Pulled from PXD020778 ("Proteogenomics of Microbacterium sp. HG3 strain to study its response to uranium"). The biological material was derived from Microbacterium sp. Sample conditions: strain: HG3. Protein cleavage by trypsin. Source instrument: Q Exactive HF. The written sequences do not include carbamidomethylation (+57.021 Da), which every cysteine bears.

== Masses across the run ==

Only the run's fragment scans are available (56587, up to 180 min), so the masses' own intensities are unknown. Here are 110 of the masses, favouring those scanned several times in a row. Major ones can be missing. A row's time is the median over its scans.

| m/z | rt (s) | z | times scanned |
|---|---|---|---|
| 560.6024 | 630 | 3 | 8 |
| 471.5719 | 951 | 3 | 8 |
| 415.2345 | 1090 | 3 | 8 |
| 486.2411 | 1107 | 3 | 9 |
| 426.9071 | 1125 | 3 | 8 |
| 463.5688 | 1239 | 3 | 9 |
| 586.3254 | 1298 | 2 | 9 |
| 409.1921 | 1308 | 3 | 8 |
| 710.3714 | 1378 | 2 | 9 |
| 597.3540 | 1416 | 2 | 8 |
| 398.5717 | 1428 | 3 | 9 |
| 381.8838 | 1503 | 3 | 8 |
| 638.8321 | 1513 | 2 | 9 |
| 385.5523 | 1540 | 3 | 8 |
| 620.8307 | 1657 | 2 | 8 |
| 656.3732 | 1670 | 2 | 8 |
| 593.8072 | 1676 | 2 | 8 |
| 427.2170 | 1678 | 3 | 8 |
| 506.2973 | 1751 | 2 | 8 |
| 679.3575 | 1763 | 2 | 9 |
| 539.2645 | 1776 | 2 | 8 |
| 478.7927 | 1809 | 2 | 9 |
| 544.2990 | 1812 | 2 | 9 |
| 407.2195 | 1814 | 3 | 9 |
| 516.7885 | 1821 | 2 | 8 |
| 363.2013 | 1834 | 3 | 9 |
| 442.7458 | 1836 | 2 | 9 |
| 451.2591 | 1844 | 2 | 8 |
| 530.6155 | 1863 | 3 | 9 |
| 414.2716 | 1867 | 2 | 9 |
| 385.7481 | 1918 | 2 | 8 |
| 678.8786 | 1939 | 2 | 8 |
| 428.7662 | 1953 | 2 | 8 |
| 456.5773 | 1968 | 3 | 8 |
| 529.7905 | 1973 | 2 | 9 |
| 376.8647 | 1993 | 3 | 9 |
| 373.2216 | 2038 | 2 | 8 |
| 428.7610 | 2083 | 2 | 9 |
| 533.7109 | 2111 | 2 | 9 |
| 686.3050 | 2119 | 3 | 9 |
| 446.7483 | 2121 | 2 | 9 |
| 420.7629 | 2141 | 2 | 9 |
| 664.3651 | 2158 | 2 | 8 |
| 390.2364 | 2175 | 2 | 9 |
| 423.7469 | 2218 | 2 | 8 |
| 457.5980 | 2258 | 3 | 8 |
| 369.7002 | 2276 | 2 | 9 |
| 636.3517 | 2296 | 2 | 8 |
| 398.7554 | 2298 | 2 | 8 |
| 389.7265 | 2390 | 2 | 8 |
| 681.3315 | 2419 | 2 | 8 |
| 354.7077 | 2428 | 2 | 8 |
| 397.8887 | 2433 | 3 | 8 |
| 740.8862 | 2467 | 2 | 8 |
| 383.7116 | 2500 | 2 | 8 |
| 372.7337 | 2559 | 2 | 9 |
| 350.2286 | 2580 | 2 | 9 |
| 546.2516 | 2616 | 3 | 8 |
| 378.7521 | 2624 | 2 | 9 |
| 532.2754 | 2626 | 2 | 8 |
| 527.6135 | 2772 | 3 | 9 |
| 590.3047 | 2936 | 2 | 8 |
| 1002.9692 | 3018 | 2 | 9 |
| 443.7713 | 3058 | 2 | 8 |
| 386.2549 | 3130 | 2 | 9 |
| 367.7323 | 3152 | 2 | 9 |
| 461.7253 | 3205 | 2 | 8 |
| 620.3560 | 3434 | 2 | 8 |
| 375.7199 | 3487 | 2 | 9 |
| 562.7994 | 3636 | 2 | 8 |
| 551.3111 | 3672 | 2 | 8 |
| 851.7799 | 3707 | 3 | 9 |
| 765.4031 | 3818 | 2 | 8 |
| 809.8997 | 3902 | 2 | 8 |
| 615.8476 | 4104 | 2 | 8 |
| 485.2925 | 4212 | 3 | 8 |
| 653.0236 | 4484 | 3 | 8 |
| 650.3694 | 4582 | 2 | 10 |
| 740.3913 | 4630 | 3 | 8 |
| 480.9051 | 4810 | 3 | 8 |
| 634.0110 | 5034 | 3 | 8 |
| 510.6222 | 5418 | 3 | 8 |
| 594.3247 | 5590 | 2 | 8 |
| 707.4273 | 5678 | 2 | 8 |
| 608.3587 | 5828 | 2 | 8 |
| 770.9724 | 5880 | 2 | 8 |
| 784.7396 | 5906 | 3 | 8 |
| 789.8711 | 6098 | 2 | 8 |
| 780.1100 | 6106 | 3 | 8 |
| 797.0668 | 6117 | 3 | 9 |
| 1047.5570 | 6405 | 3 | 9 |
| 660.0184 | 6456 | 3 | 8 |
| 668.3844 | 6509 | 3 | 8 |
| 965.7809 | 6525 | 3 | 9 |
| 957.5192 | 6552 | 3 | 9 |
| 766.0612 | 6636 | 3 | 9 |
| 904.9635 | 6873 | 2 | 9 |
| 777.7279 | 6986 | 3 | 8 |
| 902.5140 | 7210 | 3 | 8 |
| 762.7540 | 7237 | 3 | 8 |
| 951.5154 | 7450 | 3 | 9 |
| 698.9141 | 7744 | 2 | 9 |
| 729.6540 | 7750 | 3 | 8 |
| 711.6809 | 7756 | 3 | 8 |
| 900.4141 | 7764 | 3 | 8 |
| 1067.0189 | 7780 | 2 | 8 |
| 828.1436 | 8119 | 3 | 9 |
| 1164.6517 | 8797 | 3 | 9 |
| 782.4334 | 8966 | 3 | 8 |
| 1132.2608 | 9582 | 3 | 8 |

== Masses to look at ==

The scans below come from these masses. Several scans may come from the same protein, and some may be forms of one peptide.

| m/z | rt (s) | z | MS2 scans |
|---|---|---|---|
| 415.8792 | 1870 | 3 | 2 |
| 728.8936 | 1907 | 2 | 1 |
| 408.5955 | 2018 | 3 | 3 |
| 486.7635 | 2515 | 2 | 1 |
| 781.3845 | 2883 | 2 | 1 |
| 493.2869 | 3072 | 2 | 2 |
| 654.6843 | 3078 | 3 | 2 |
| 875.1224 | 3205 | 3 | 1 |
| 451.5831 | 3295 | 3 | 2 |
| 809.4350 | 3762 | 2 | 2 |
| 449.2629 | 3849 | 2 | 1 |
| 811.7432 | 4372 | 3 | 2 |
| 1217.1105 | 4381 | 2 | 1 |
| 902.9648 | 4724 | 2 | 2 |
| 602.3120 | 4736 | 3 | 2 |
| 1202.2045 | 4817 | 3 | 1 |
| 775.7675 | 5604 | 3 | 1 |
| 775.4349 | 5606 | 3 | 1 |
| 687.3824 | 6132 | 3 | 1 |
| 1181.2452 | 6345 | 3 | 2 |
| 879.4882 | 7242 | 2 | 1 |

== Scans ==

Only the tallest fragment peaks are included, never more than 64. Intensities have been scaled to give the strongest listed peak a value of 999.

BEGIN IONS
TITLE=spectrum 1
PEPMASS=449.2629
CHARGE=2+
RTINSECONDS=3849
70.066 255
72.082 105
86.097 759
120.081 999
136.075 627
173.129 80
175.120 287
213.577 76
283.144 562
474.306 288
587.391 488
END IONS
Putative peptide: FYISVIR
Probability correct: 0.95
Protein: Amino acid ABC transporter permease (NMQ05_14235, A0ACD4B3L4, Microbacterium maritypicum)
Identified fragments: 72.082 (imm V), 86.097 (imm L/I), 120.081 (imm F), 136.075 (imm Y), 175.120 (y_1), 283.144 (a_2), 474.306 (y_4), 587.391 (y_5)

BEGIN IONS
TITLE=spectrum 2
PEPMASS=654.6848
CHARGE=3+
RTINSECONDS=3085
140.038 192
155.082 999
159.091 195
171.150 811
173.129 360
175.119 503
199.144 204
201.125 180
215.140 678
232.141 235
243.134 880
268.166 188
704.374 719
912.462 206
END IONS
Putative peptide: VVPGLFAQTHAHPEFVGR
Probability correct: 0.90
Protein: ABC-F family ATP-binding cassette domain-containing protein (F6W70_14250, A0AAD3X1K7, Microbacterium maritypicum)
Identified fragments: 155.082 (int PG), 171.150 (a_2), 175.119 (y_1), 199.144 (b_2), 232.141 (y_2), 268.166 (int PGL), 704.374 (y_6), 912.462 (y_8)

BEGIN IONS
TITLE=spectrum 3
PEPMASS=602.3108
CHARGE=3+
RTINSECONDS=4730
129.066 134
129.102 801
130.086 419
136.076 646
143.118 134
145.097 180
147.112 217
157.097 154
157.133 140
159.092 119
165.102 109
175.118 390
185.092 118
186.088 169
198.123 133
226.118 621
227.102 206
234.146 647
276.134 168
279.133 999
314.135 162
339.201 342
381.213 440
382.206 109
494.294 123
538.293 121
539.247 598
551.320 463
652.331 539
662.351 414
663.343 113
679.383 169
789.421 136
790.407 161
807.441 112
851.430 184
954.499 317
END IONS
Putative peptide: SPEPQLAQFQQGLFSK
Probability correct: 0.99
Protein: Molecular chaperone DnaJ (dnaJ, A0ACD4BAN5, Microbacterium maritypicum)
Identified fragments: 129.102 (y_1-18), 130.086 (y_1-17), 147.112 (y_1), 157.097 (a_2), 185.092 (b_2), 186.088 (int QG), 198.123 (int PQ-28), 226.118 (int PQ), 227.102 (int PE), 234.146 (y_2), 276.134 (int QF), 314.135 (b_3), 339.201 (int PQL), 381.213 (y_3), 494.294 (y_4), 539.247 (b_5), 551.320 (y_5), 652.331 (b_6), 662.351 (y_6-17), 679.383 (y_6), 789.421 (y_7-18), 790.407 (y_7-17), 807.441 (y_7), 851.430 (b_8), 954.499 (y_8)

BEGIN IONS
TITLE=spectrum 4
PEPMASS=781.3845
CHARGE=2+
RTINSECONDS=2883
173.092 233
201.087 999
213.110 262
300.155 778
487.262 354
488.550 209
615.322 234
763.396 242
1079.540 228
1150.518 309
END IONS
Putative peptide: AEVLNSADFGAPQSR
Probability correct: 0.90
Identified fragments: 173.092 (a_2), 201.087 (b_2), 300.155 (b_3), 487.262 (y_4), 615.322 (y_6)

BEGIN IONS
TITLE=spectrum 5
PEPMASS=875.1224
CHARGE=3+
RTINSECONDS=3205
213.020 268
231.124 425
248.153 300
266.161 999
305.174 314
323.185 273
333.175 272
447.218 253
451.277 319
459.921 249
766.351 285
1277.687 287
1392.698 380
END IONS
Putative peptide: GKHKPTFANHIDSGDFVIIVNADK
Probability correct: 0.90
Identified fragments: 266.161 (int KH), 305.174 (b_3-18), 323.185 (b_3), 333.175 (y_3), 447.218 (y_4), 451.277 (b_4), 1277.687 (y_12), 1392.698 (y_13)

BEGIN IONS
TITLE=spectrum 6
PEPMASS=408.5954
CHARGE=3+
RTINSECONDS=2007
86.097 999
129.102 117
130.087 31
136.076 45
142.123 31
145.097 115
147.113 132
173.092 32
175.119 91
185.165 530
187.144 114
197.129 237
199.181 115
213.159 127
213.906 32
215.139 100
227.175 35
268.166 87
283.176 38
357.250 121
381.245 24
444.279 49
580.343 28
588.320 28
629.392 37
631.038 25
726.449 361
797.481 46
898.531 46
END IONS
Putative peptide: VLLTAPGKSPLK
Probability correct: 0.99
Protein: Glyceraldehyde-3-phosphate dehydrogenase (NMQ05_12475, A0ACD4B3L6, Microbacterium maritypicum)
Identified fragments: 86.097 (imm L/I), 129.102 (y_1-18), 130.087 (y_1-17), 145.097 (int TA-28), 147.113 (y_1), 173.092 (int TA), 185.165 (a_2), 187.144 (int LT-28), 197.129 (int LT-18), 199.181 (int LL-28), 213.159 (b_2), 215.139 (int LT), 227.175 (int LL), 283.176 (int PGK), 357.250 (y_3), 444.279 (y_4), 580.343 (int PGKSPL), 629.392 (y_6), 726.449 (y_7), 797.481 (y_8), 898.531 (y_9)

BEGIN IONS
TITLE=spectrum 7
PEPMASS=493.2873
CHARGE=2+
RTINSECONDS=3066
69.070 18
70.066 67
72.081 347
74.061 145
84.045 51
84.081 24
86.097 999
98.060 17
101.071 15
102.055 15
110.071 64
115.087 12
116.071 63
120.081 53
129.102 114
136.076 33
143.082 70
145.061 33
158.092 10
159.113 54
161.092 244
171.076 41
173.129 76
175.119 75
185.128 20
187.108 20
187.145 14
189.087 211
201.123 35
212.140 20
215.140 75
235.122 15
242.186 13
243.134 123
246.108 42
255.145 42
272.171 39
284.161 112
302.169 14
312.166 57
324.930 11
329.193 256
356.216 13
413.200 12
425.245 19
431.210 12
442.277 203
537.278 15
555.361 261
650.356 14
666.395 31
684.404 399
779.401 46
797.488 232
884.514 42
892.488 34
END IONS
Putative peptide: TSIELLGPR
Probability correct: 0.99
Identified fragments: 70.066 (imm P), 74.061 (a_1), 84.045 (imm E-18), 86.097 (imm L/I), 102.055 (imm E), 158.092 (y_1-17), 161.092 (a_2), 171.076 (b_2-18), 173.129 (int SI-28), 175.119 (y_1), 189.087 (b_2), 201.123 (int SI), 215.140 (int IE-28), 243.134 (int IE), 255.145 (y_2-17), 272.171 (y_2), 284.161 (b_3-18), 302.169 (b_3), 312.166 (y_3-17), 329.193 (y_3), 356.216 (int IEL), 413.200 (b_4-18), 431.210 (b_4), 442.277 (y_4), 555.361 (y_5), 666.395 (y_6-18), 684.404 (y_6), 797.488 (y_7), 884.514 (y_8)

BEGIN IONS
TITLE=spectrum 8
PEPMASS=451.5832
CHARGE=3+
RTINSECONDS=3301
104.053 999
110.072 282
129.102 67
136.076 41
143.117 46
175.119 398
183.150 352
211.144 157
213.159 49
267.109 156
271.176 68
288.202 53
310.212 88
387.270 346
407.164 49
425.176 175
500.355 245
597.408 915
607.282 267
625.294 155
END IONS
Putative peptide: HEGTISMPIVIR
Probability correct: 0.99
Identified fragments: 104.053 (imm M), 110.072 (imm H), 175.119 (y_1), 183.150 (int PI-28), 211.144 (int PI), 213.159 (int IV), 267.109 (b_2), 271.176 (y_2-17), 288.202 (y_2), 310.212 (int PIV), 387.270 (y_3), 407.164 (b_4-18), 425.176 (b_4), 500.355 (y_4), 597.408 (y_5), 607.282 (b_6-18), 625.294 (b_6)

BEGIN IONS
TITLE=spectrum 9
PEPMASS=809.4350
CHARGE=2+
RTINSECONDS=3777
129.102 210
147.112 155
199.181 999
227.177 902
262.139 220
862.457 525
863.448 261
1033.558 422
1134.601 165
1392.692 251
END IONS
Putative peptide: ILEETGLGETVTIDK
Probability correct: 0.90
Identified fragments: 129.102 (y_1-18), 147.112 (y_1), 199.181 (a_2), 227.177 (b_2), 262.139 (y_2), 862.457 (y_8)

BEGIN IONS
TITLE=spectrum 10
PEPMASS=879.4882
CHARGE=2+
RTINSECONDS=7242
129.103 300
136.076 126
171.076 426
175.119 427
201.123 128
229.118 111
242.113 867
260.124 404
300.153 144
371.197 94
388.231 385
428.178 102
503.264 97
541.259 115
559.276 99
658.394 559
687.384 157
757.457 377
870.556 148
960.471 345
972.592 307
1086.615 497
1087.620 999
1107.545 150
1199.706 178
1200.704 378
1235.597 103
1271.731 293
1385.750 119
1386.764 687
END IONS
Putative peptide: STAIDAIDTLVGAEILR
Probability correct: 0.99
Identified fragments: 171.076 (b_2-18), 175.119 (y_1), 201.123 (int ID-28), 229.118 (int ID), 242.113 (b_3-18), 260.124 (b_3), 300.153 (int AID), 541.259 (b_6-18), 559.276 (b_6), 658.394 (y_6), 757.457 (y_7), 870.556 (y_8), 1086.615 (y_10), 1199.706 (y_11), 1385.750 (y_13)

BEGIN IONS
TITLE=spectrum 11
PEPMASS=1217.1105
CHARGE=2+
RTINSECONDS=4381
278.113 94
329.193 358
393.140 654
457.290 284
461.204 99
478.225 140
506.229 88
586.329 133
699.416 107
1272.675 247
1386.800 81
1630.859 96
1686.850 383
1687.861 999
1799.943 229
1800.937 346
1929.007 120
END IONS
Putative peptide: YNDIQIGDEIETTELIEKPRG
Probability correct: 0.99
Identified fragments: 278.113 (b_2), 329.193 (y_3), 393.140 (b_3), 457.290 (y_4), 506.229 (b_4), 586.329 (y_5), 699.416 (y_6), 1272.675 (y_11), 1686.850 (y_15), 1799.943 (y_16), 1800.937 (y_16 13C)

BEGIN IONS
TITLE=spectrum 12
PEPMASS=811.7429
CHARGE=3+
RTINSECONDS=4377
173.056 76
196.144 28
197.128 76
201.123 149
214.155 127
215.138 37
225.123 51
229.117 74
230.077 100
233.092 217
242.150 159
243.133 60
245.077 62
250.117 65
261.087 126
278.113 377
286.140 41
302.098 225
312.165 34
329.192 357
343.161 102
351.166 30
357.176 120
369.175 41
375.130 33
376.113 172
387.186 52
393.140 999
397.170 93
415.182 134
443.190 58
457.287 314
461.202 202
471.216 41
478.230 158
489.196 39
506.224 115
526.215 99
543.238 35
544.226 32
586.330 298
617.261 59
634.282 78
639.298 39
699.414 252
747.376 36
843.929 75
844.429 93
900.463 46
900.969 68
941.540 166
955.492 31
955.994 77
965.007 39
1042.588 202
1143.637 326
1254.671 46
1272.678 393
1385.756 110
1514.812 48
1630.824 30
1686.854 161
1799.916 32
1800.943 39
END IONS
The same neutral mass as scan 11, in a different charge state and at about the same time. The peaks in common include scan 11's b_3, b_4, y_3, y_4, y_5, y_6, y_11 and y_15.
Putative peptide: YNDIQIGDEIETTELIEKPRG
Probability correct: 0.99
Identified fragments: 173.056 (int GD), 201.123 (int DI-28), 214.155 (int IQ-28), 215.138 (int EI-28), 225.123 (int EI-18), 229.117 (int DI), 230.077 (int ND), 242.150 (int IQ), 243.133 (int EI), 245.077 (int DE), 250.117 (a_2), 261.087 (b_2-17), 278.113 (b_2), 286.140 (int IGD), 302.098 (int GDE), 312.165 (y_3-17), 329.192 (y_3), 343.161 (int NDI), 357.176 (int DIQ), 375.130 (b_3-18), 376.113 (b_3-17), 393.140 (b_3), 415.182 (int IGDE), 457.287 (y_4), 471.216 (int NDIQ), 478.230 (a_4), 489.196 (b_4-17), 506.224 (b_4), 586.330 (y_5), 617.261 (b_5-17), 634.282 (b_5), 699.414 (y_6), 843.929 (y_15(2+)), 844.429 (y_15(2+) 13C), 941.540 (y_8), 955.492 (y_17-18(2+)), 955.994 (y_17-17(2+)), 1042.588 (y_9), 1143.637 (y_10), 1254.671 (y_11-18), 1272.678 (y_11), 1385.756 (y_12), 1514.812 (y_13), 1686.854 (y_15)

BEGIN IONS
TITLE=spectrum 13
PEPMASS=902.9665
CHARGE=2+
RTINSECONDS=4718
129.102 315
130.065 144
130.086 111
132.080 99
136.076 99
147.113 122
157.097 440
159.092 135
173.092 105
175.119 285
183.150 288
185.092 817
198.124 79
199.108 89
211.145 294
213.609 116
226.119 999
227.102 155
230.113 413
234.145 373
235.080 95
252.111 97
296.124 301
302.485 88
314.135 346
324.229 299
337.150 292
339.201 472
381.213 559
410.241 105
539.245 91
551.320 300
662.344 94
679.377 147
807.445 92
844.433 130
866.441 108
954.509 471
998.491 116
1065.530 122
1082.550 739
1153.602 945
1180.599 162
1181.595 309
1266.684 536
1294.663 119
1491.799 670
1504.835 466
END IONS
Same neutral mass as scan 3, at another charge and at about the same time. Shared peaks include that scan's b_5, y_1, y_2, y_3, y_5, y_6, y_7 and y_8.
Putative peptide: SPEPQLAQFQQGLFSK
Probability correct: 0.99
Protein: Molecular chaperone DnaJ (dnaJ, A0ACD4BAN5, Microbacterium maritypicum)
Identified fragments: 129.102 (y_1-18), 130.086 (y_1-17), 147.113 (y_1), 157.097 (a_2), 185.092 (b_2), 198.124 (int PQ-28), 199.108 (int PE-28), 226.119 (int PQ), 227.102 (int PE), 234.145 (y_2), 296.124 (b_3-18), 314.135 (b_3), 339.201 (int PQL), 381.213 (y_3), 410.241 (int PQLA), 539.245 (b_5), 551.320 (y_5), 662.344 (y_6-17), 679.377 (y_6), 807.445 (y_7), 954.509 (y_8), 998.491 (b_9), 1065.530 (y_9-17), 1153.602 (y_10), 1266.684 (y_11), 1491.799 (y_13)

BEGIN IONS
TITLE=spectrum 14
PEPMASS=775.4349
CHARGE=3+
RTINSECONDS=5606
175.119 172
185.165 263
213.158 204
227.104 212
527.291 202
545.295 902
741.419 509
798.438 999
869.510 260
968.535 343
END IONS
Putative peptide: IVVGTSAGLAPEIM[+15.9949]GLGPVPATEK picked at isotope +1
Probability correct: 0.90
Identified fragments: 185.165 (a_2), 213.158 (b_2), 227.104 (int PE), 527.291 (y_5-18), 545.295 (y_5), 741.419 (y_7), 798.438 (y_8), 869.510 (b_10), 968.535 (y_10)

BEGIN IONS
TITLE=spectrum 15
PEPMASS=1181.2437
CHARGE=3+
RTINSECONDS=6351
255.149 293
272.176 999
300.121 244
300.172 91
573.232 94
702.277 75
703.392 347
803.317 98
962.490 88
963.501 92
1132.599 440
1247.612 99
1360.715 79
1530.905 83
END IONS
Putative peptide: WIPSDLCETPEGAREQLAQLDGICVPGGFGIR
Probability correct: 0.60
Identified fragments: 272.176 (a_2), 300.121 (int PSD), 300.172 (b_2), 573.232 (int PSDLC), 702.277 (int PSDLCE), 703.392 (y_7), 962.490 (y_9), 963.501 (y_9 13C), 1132.599 (y_11), 1247.612 (y_12), 1360.715 (y_13)

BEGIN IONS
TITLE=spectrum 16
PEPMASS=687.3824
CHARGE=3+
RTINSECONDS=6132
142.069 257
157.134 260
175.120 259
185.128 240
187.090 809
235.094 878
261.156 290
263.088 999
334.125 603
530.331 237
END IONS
Putative peptide: MMAIVAPEKLDAFLAVVNK
Probability correct: 0.60
Identified fragments: 157.134 (int AI-28), 185.128 (int AI), 235.094 (a_2), 261.156 (y_2), 263.088 (b_2), 334.125 (b_3), 530.331 (y_5)

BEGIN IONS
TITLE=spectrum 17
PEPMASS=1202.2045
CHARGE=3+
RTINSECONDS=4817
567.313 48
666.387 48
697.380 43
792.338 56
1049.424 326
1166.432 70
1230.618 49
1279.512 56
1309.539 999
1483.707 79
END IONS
Putative peptide: SLLGNVVTSQPCGTCEGYGTTIPYPCGTCGGQGR
Probability correct: 0.60
Protein: Molecular chaperone DnaJ (dnaJ, A0ACD4BAN5, Microbacterium maritypicum), if the peptide is right
Identified fragments: 567.313 (b_6-17), 666.387 (b_7-17), 792.338 (y_8), 1049.424 (y_10), 1309.539 (y_12)

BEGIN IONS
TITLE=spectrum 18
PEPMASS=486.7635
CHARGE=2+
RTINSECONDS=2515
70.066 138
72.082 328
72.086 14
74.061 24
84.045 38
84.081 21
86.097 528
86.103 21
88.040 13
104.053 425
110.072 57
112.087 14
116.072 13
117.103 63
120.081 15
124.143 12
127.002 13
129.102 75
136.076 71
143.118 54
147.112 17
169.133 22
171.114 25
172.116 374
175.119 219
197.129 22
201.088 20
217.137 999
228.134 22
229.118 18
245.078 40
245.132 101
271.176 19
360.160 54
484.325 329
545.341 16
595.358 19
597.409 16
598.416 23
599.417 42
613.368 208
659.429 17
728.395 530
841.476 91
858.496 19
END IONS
Putative peptide: MIDEPVLR
Probability correct: 0.99
Protein: CoA ester lyase (F6W70_08070, A0AAD3X4V8, Microbacterium maritypicum)
Identified fragments: 70.066 (imm P), 72.082 (imm V), 84.045 (imm E-18), 86.097 (imm L/I), 88.040 (imm D), 104.053 (imm M), 112.087 (imm R-17), 169.133 (int PV-28), 175.119 (y_1), 197.129 (int PV), 217.137 (a_2), 229.118 (int ID), 245.078 (int DE), 245.132 (b_2), 271.176 (y_2-17), 360.160 (b_3), 484.325 (y_4), 595.358 (y_5-18), 613.368 (y_5), 728.395 (y_6), 841.476 (y_7)

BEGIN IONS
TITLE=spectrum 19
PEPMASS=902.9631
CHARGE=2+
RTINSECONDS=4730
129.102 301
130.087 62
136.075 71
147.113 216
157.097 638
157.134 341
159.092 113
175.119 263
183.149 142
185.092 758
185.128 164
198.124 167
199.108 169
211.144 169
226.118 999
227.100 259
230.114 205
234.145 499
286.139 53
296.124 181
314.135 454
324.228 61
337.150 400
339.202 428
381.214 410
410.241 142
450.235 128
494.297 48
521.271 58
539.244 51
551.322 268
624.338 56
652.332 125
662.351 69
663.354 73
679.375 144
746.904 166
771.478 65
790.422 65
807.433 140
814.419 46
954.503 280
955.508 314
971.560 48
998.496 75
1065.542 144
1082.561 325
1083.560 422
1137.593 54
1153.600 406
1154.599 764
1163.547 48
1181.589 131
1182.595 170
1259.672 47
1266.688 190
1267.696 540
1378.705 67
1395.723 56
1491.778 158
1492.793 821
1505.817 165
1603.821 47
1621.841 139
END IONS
Same neutral mass as scan 3, at another charge and at about the same time. The peaks in common include scan 3's y_1, y_2, y_3, y_4, y_5, y_6, y_7 and y_8.
Putative peptide: SPEPQLAQFQQGLFSK
Probability correct: 0.99
Protein: Molecular chaperone DnaJ (dnaJ, A0ACD4BAN5, Microbacterium maritypicum)
Identified fragments: 129.102 (y_1-18), 130.087 (y_1-17), 147.113 (y_1), 157.097 (a_2), 185.092 (b_2), 234.145 (y_2), 286.139 (a_3), 296.124 (b_3-18), 314.135 (b_3), 339.202 (int PQL), 381.214 (y_3), 410.241 (int PQLA), 494.297 (y_4), 539.244 (b_5), 551.322 (y_5), 624.338 (a_6), 652.332 (b_6), 662.351 (y_6-17), 679.375 (y_6), 807.433 (y_7), 954.503 (y_8), 955.508 (y_8 13C), 998.496 (b_9), 1065.542 (y_9-17), 1082.561 (y_9), 1083.560 (y_9 13C), 1153.600 (y_10), 1266.688 (y_11), 1603.821 (y_14-17)

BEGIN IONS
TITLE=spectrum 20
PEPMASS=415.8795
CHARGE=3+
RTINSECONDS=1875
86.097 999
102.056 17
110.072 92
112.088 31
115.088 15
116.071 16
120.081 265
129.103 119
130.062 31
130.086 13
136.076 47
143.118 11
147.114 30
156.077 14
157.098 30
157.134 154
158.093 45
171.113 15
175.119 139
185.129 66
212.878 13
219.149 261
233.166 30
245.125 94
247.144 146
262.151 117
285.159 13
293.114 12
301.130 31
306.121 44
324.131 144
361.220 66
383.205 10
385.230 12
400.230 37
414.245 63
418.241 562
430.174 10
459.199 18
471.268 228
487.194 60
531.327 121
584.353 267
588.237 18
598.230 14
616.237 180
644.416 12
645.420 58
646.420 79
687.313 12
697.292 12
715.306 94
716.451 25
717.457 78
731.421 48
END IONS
Putative peptide: ADHYEVLGVSR
Probability correct: 0.99
Protein: Molecular chaperone DnaJ (dnaJ, A0ACD4BAN5, Microbacterium maritypicum)
Identified fragments: 86.097 (imm L/I), 102.056 (imm E), 110.072 (imm H), 112.088 (imm R-17), 129.103 (int GV-28), 136.076 (imm Y), 143.118 (int LG-28), 157.098 (int GV), 158.093 (y_1-17), 171.113 (int LG), 175.119 (y_1), 245.125 (y_2-17), 262.151 (y_2), 293.114 (int YE), 301.130 (int HY), 306.121 (b_3-18), 324.131 (b_3), 361.220 (y_3), 400.230 (y_4-18), 418.241 (y_4), 430.174 (int HYE), 459.199 (a_4), 487.194 (b_4), 531.327 (y_5), 598.230 (b_5-18), 616.237 (b_5), 687.313 (a_6), 697.292 (b_6-18), 715.306 (b_6)

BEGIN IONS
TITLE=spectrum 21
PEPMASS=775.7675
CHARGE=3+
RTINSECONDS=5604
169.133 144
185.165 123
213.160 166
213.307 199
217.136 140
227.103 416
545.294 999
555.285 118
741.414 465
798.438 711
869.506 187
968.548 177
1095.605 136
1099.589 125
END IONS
Putative peptide: IVVGTSAGLAPEIM[+15.9949]GLGPVPATEK picked at isotope +2
Probability correct: 0.90
Identified fragments: 185.165 (a_2), 213.160 (b_2), 227.103 (int PE), 545.294 (y_5), 741.414 (y_7), 798.438 (y_8), 869.506 (b_10), 968.548 (y_10), 1095.605 (b_12)

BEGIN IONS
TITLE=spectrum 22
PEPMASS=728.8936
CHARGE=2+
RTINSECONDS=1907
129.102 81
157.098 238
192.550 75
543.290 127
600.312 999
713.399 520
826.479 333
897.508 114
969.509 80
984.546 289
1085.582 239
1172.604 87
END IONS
Putative peptide: VGAGSTSALIGPNGAGK
Probability correct: 0.99
Protein: ABC-F family ATP-binding cassette domain-containing protein (F6W70_14250, A0AAD3X1K7, Microbacterium maritypicum)
Identified fragments: 129.102 (a_2), 157.098 (b_2), 543.290 (y_6), 600.312 (y_7), 713.399 (y_8), 826.479 (y_9), 897.508 (y_10), 984.546 (y_11), 1085.582 (y_12)

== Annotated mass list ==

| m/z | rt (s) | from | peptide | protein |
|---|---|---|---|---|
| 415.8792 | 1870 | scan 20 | ADHYEVLGVSR | dnaJ |
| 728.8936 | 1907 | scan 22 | VGAGSTSALIGPNGAGK | ABC-F family ATP-binding cassette domain-containing protein (A0AAD3X1K7) |
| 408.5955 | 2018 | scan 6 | VLLTAPGKSPLK | Glyceraldehyde-3-phosphate dehydrogenase (A0ACD4B3L6) |
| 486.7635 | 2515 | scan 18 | MIDEPVLR | CoA ester lyase (A0AAD3X4V8) |
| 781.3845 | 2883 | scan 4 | AEVLNSADFGAPQSR | - |
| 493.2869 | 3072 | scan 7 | TSIELLGPR | - |
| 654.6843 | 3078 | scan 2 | VVPGLFAQTHAHPEFVGR | ABC-F family ATP-binding cassette domain-containing protein (A0AAD3X1K7) |
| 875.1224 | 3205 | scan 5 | GKHKPTFANHIDSGDFVIIVNADK | - |
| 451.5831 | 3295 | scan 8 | HEGTISMPIVIR | - |
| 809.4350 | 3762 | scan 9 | ILEETGLGETVTIDK | - |
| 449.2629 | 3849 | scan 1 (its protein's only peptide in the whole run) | FYISVIR | Amino acid ABC transporter permease (A0ACD4B3L4) (rests on one peptide) |
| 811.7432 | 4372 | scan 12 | YNDIQIGDEIETTELIEKPRG | - |
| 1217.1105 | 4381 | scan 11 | YNDIQIGDEIETTELIEKPRG | - |
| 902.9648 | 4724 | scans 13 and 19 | SPEPQLAQFQQGLFSK | dnaJ |
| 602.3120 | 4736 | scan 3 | SPEPQLAQFQQGLFSK | dnaJ |
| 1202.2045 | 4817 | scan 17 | SLLGNVVTSQPCGTCEGYGTTIPYPCGTCGGQGR (uncertain) | dnaJ, if the peptide is right |
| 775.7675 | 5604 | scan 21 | IVVGTSAGLAPEIM[+15.9949]GLGPVPATEK picked at isotope +2 | - |
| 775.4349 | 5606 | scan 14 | IVVGTSAGLAPEIM[+15.9949]GLGPVPATEK picked at isotope +1 | - |
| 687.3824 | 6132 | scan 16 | MMAIVAPEKLDAFLAVVNK (uncertain) | - |
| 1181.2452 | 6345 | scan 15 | WIPSDLCETPEGAREQLAQLDGICVPGGFGIR (uncertain) | - |
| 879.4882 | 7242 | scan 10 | STAIDAIDTLVGAEILR | - |

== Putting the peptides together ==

- Scans 2 and 22: 2 peptides of ABC-F family ATP-binding cassette domain-containing protein (F6W70_14250, A0AAD3X1K7, Microbacterium maritypicum). These scans cover residues 27-43 and 413-430 of its 562 residues.
- Scans 3, 13, 19 and 20: 2 peptides of Molecular chaperone DnaJ (dnaJ, A0ACD4BAN5, Microbacterium maritypicum). These scans cover residues 2-12 and 348-363 of its 371 residues. Scan 17 may belong here too.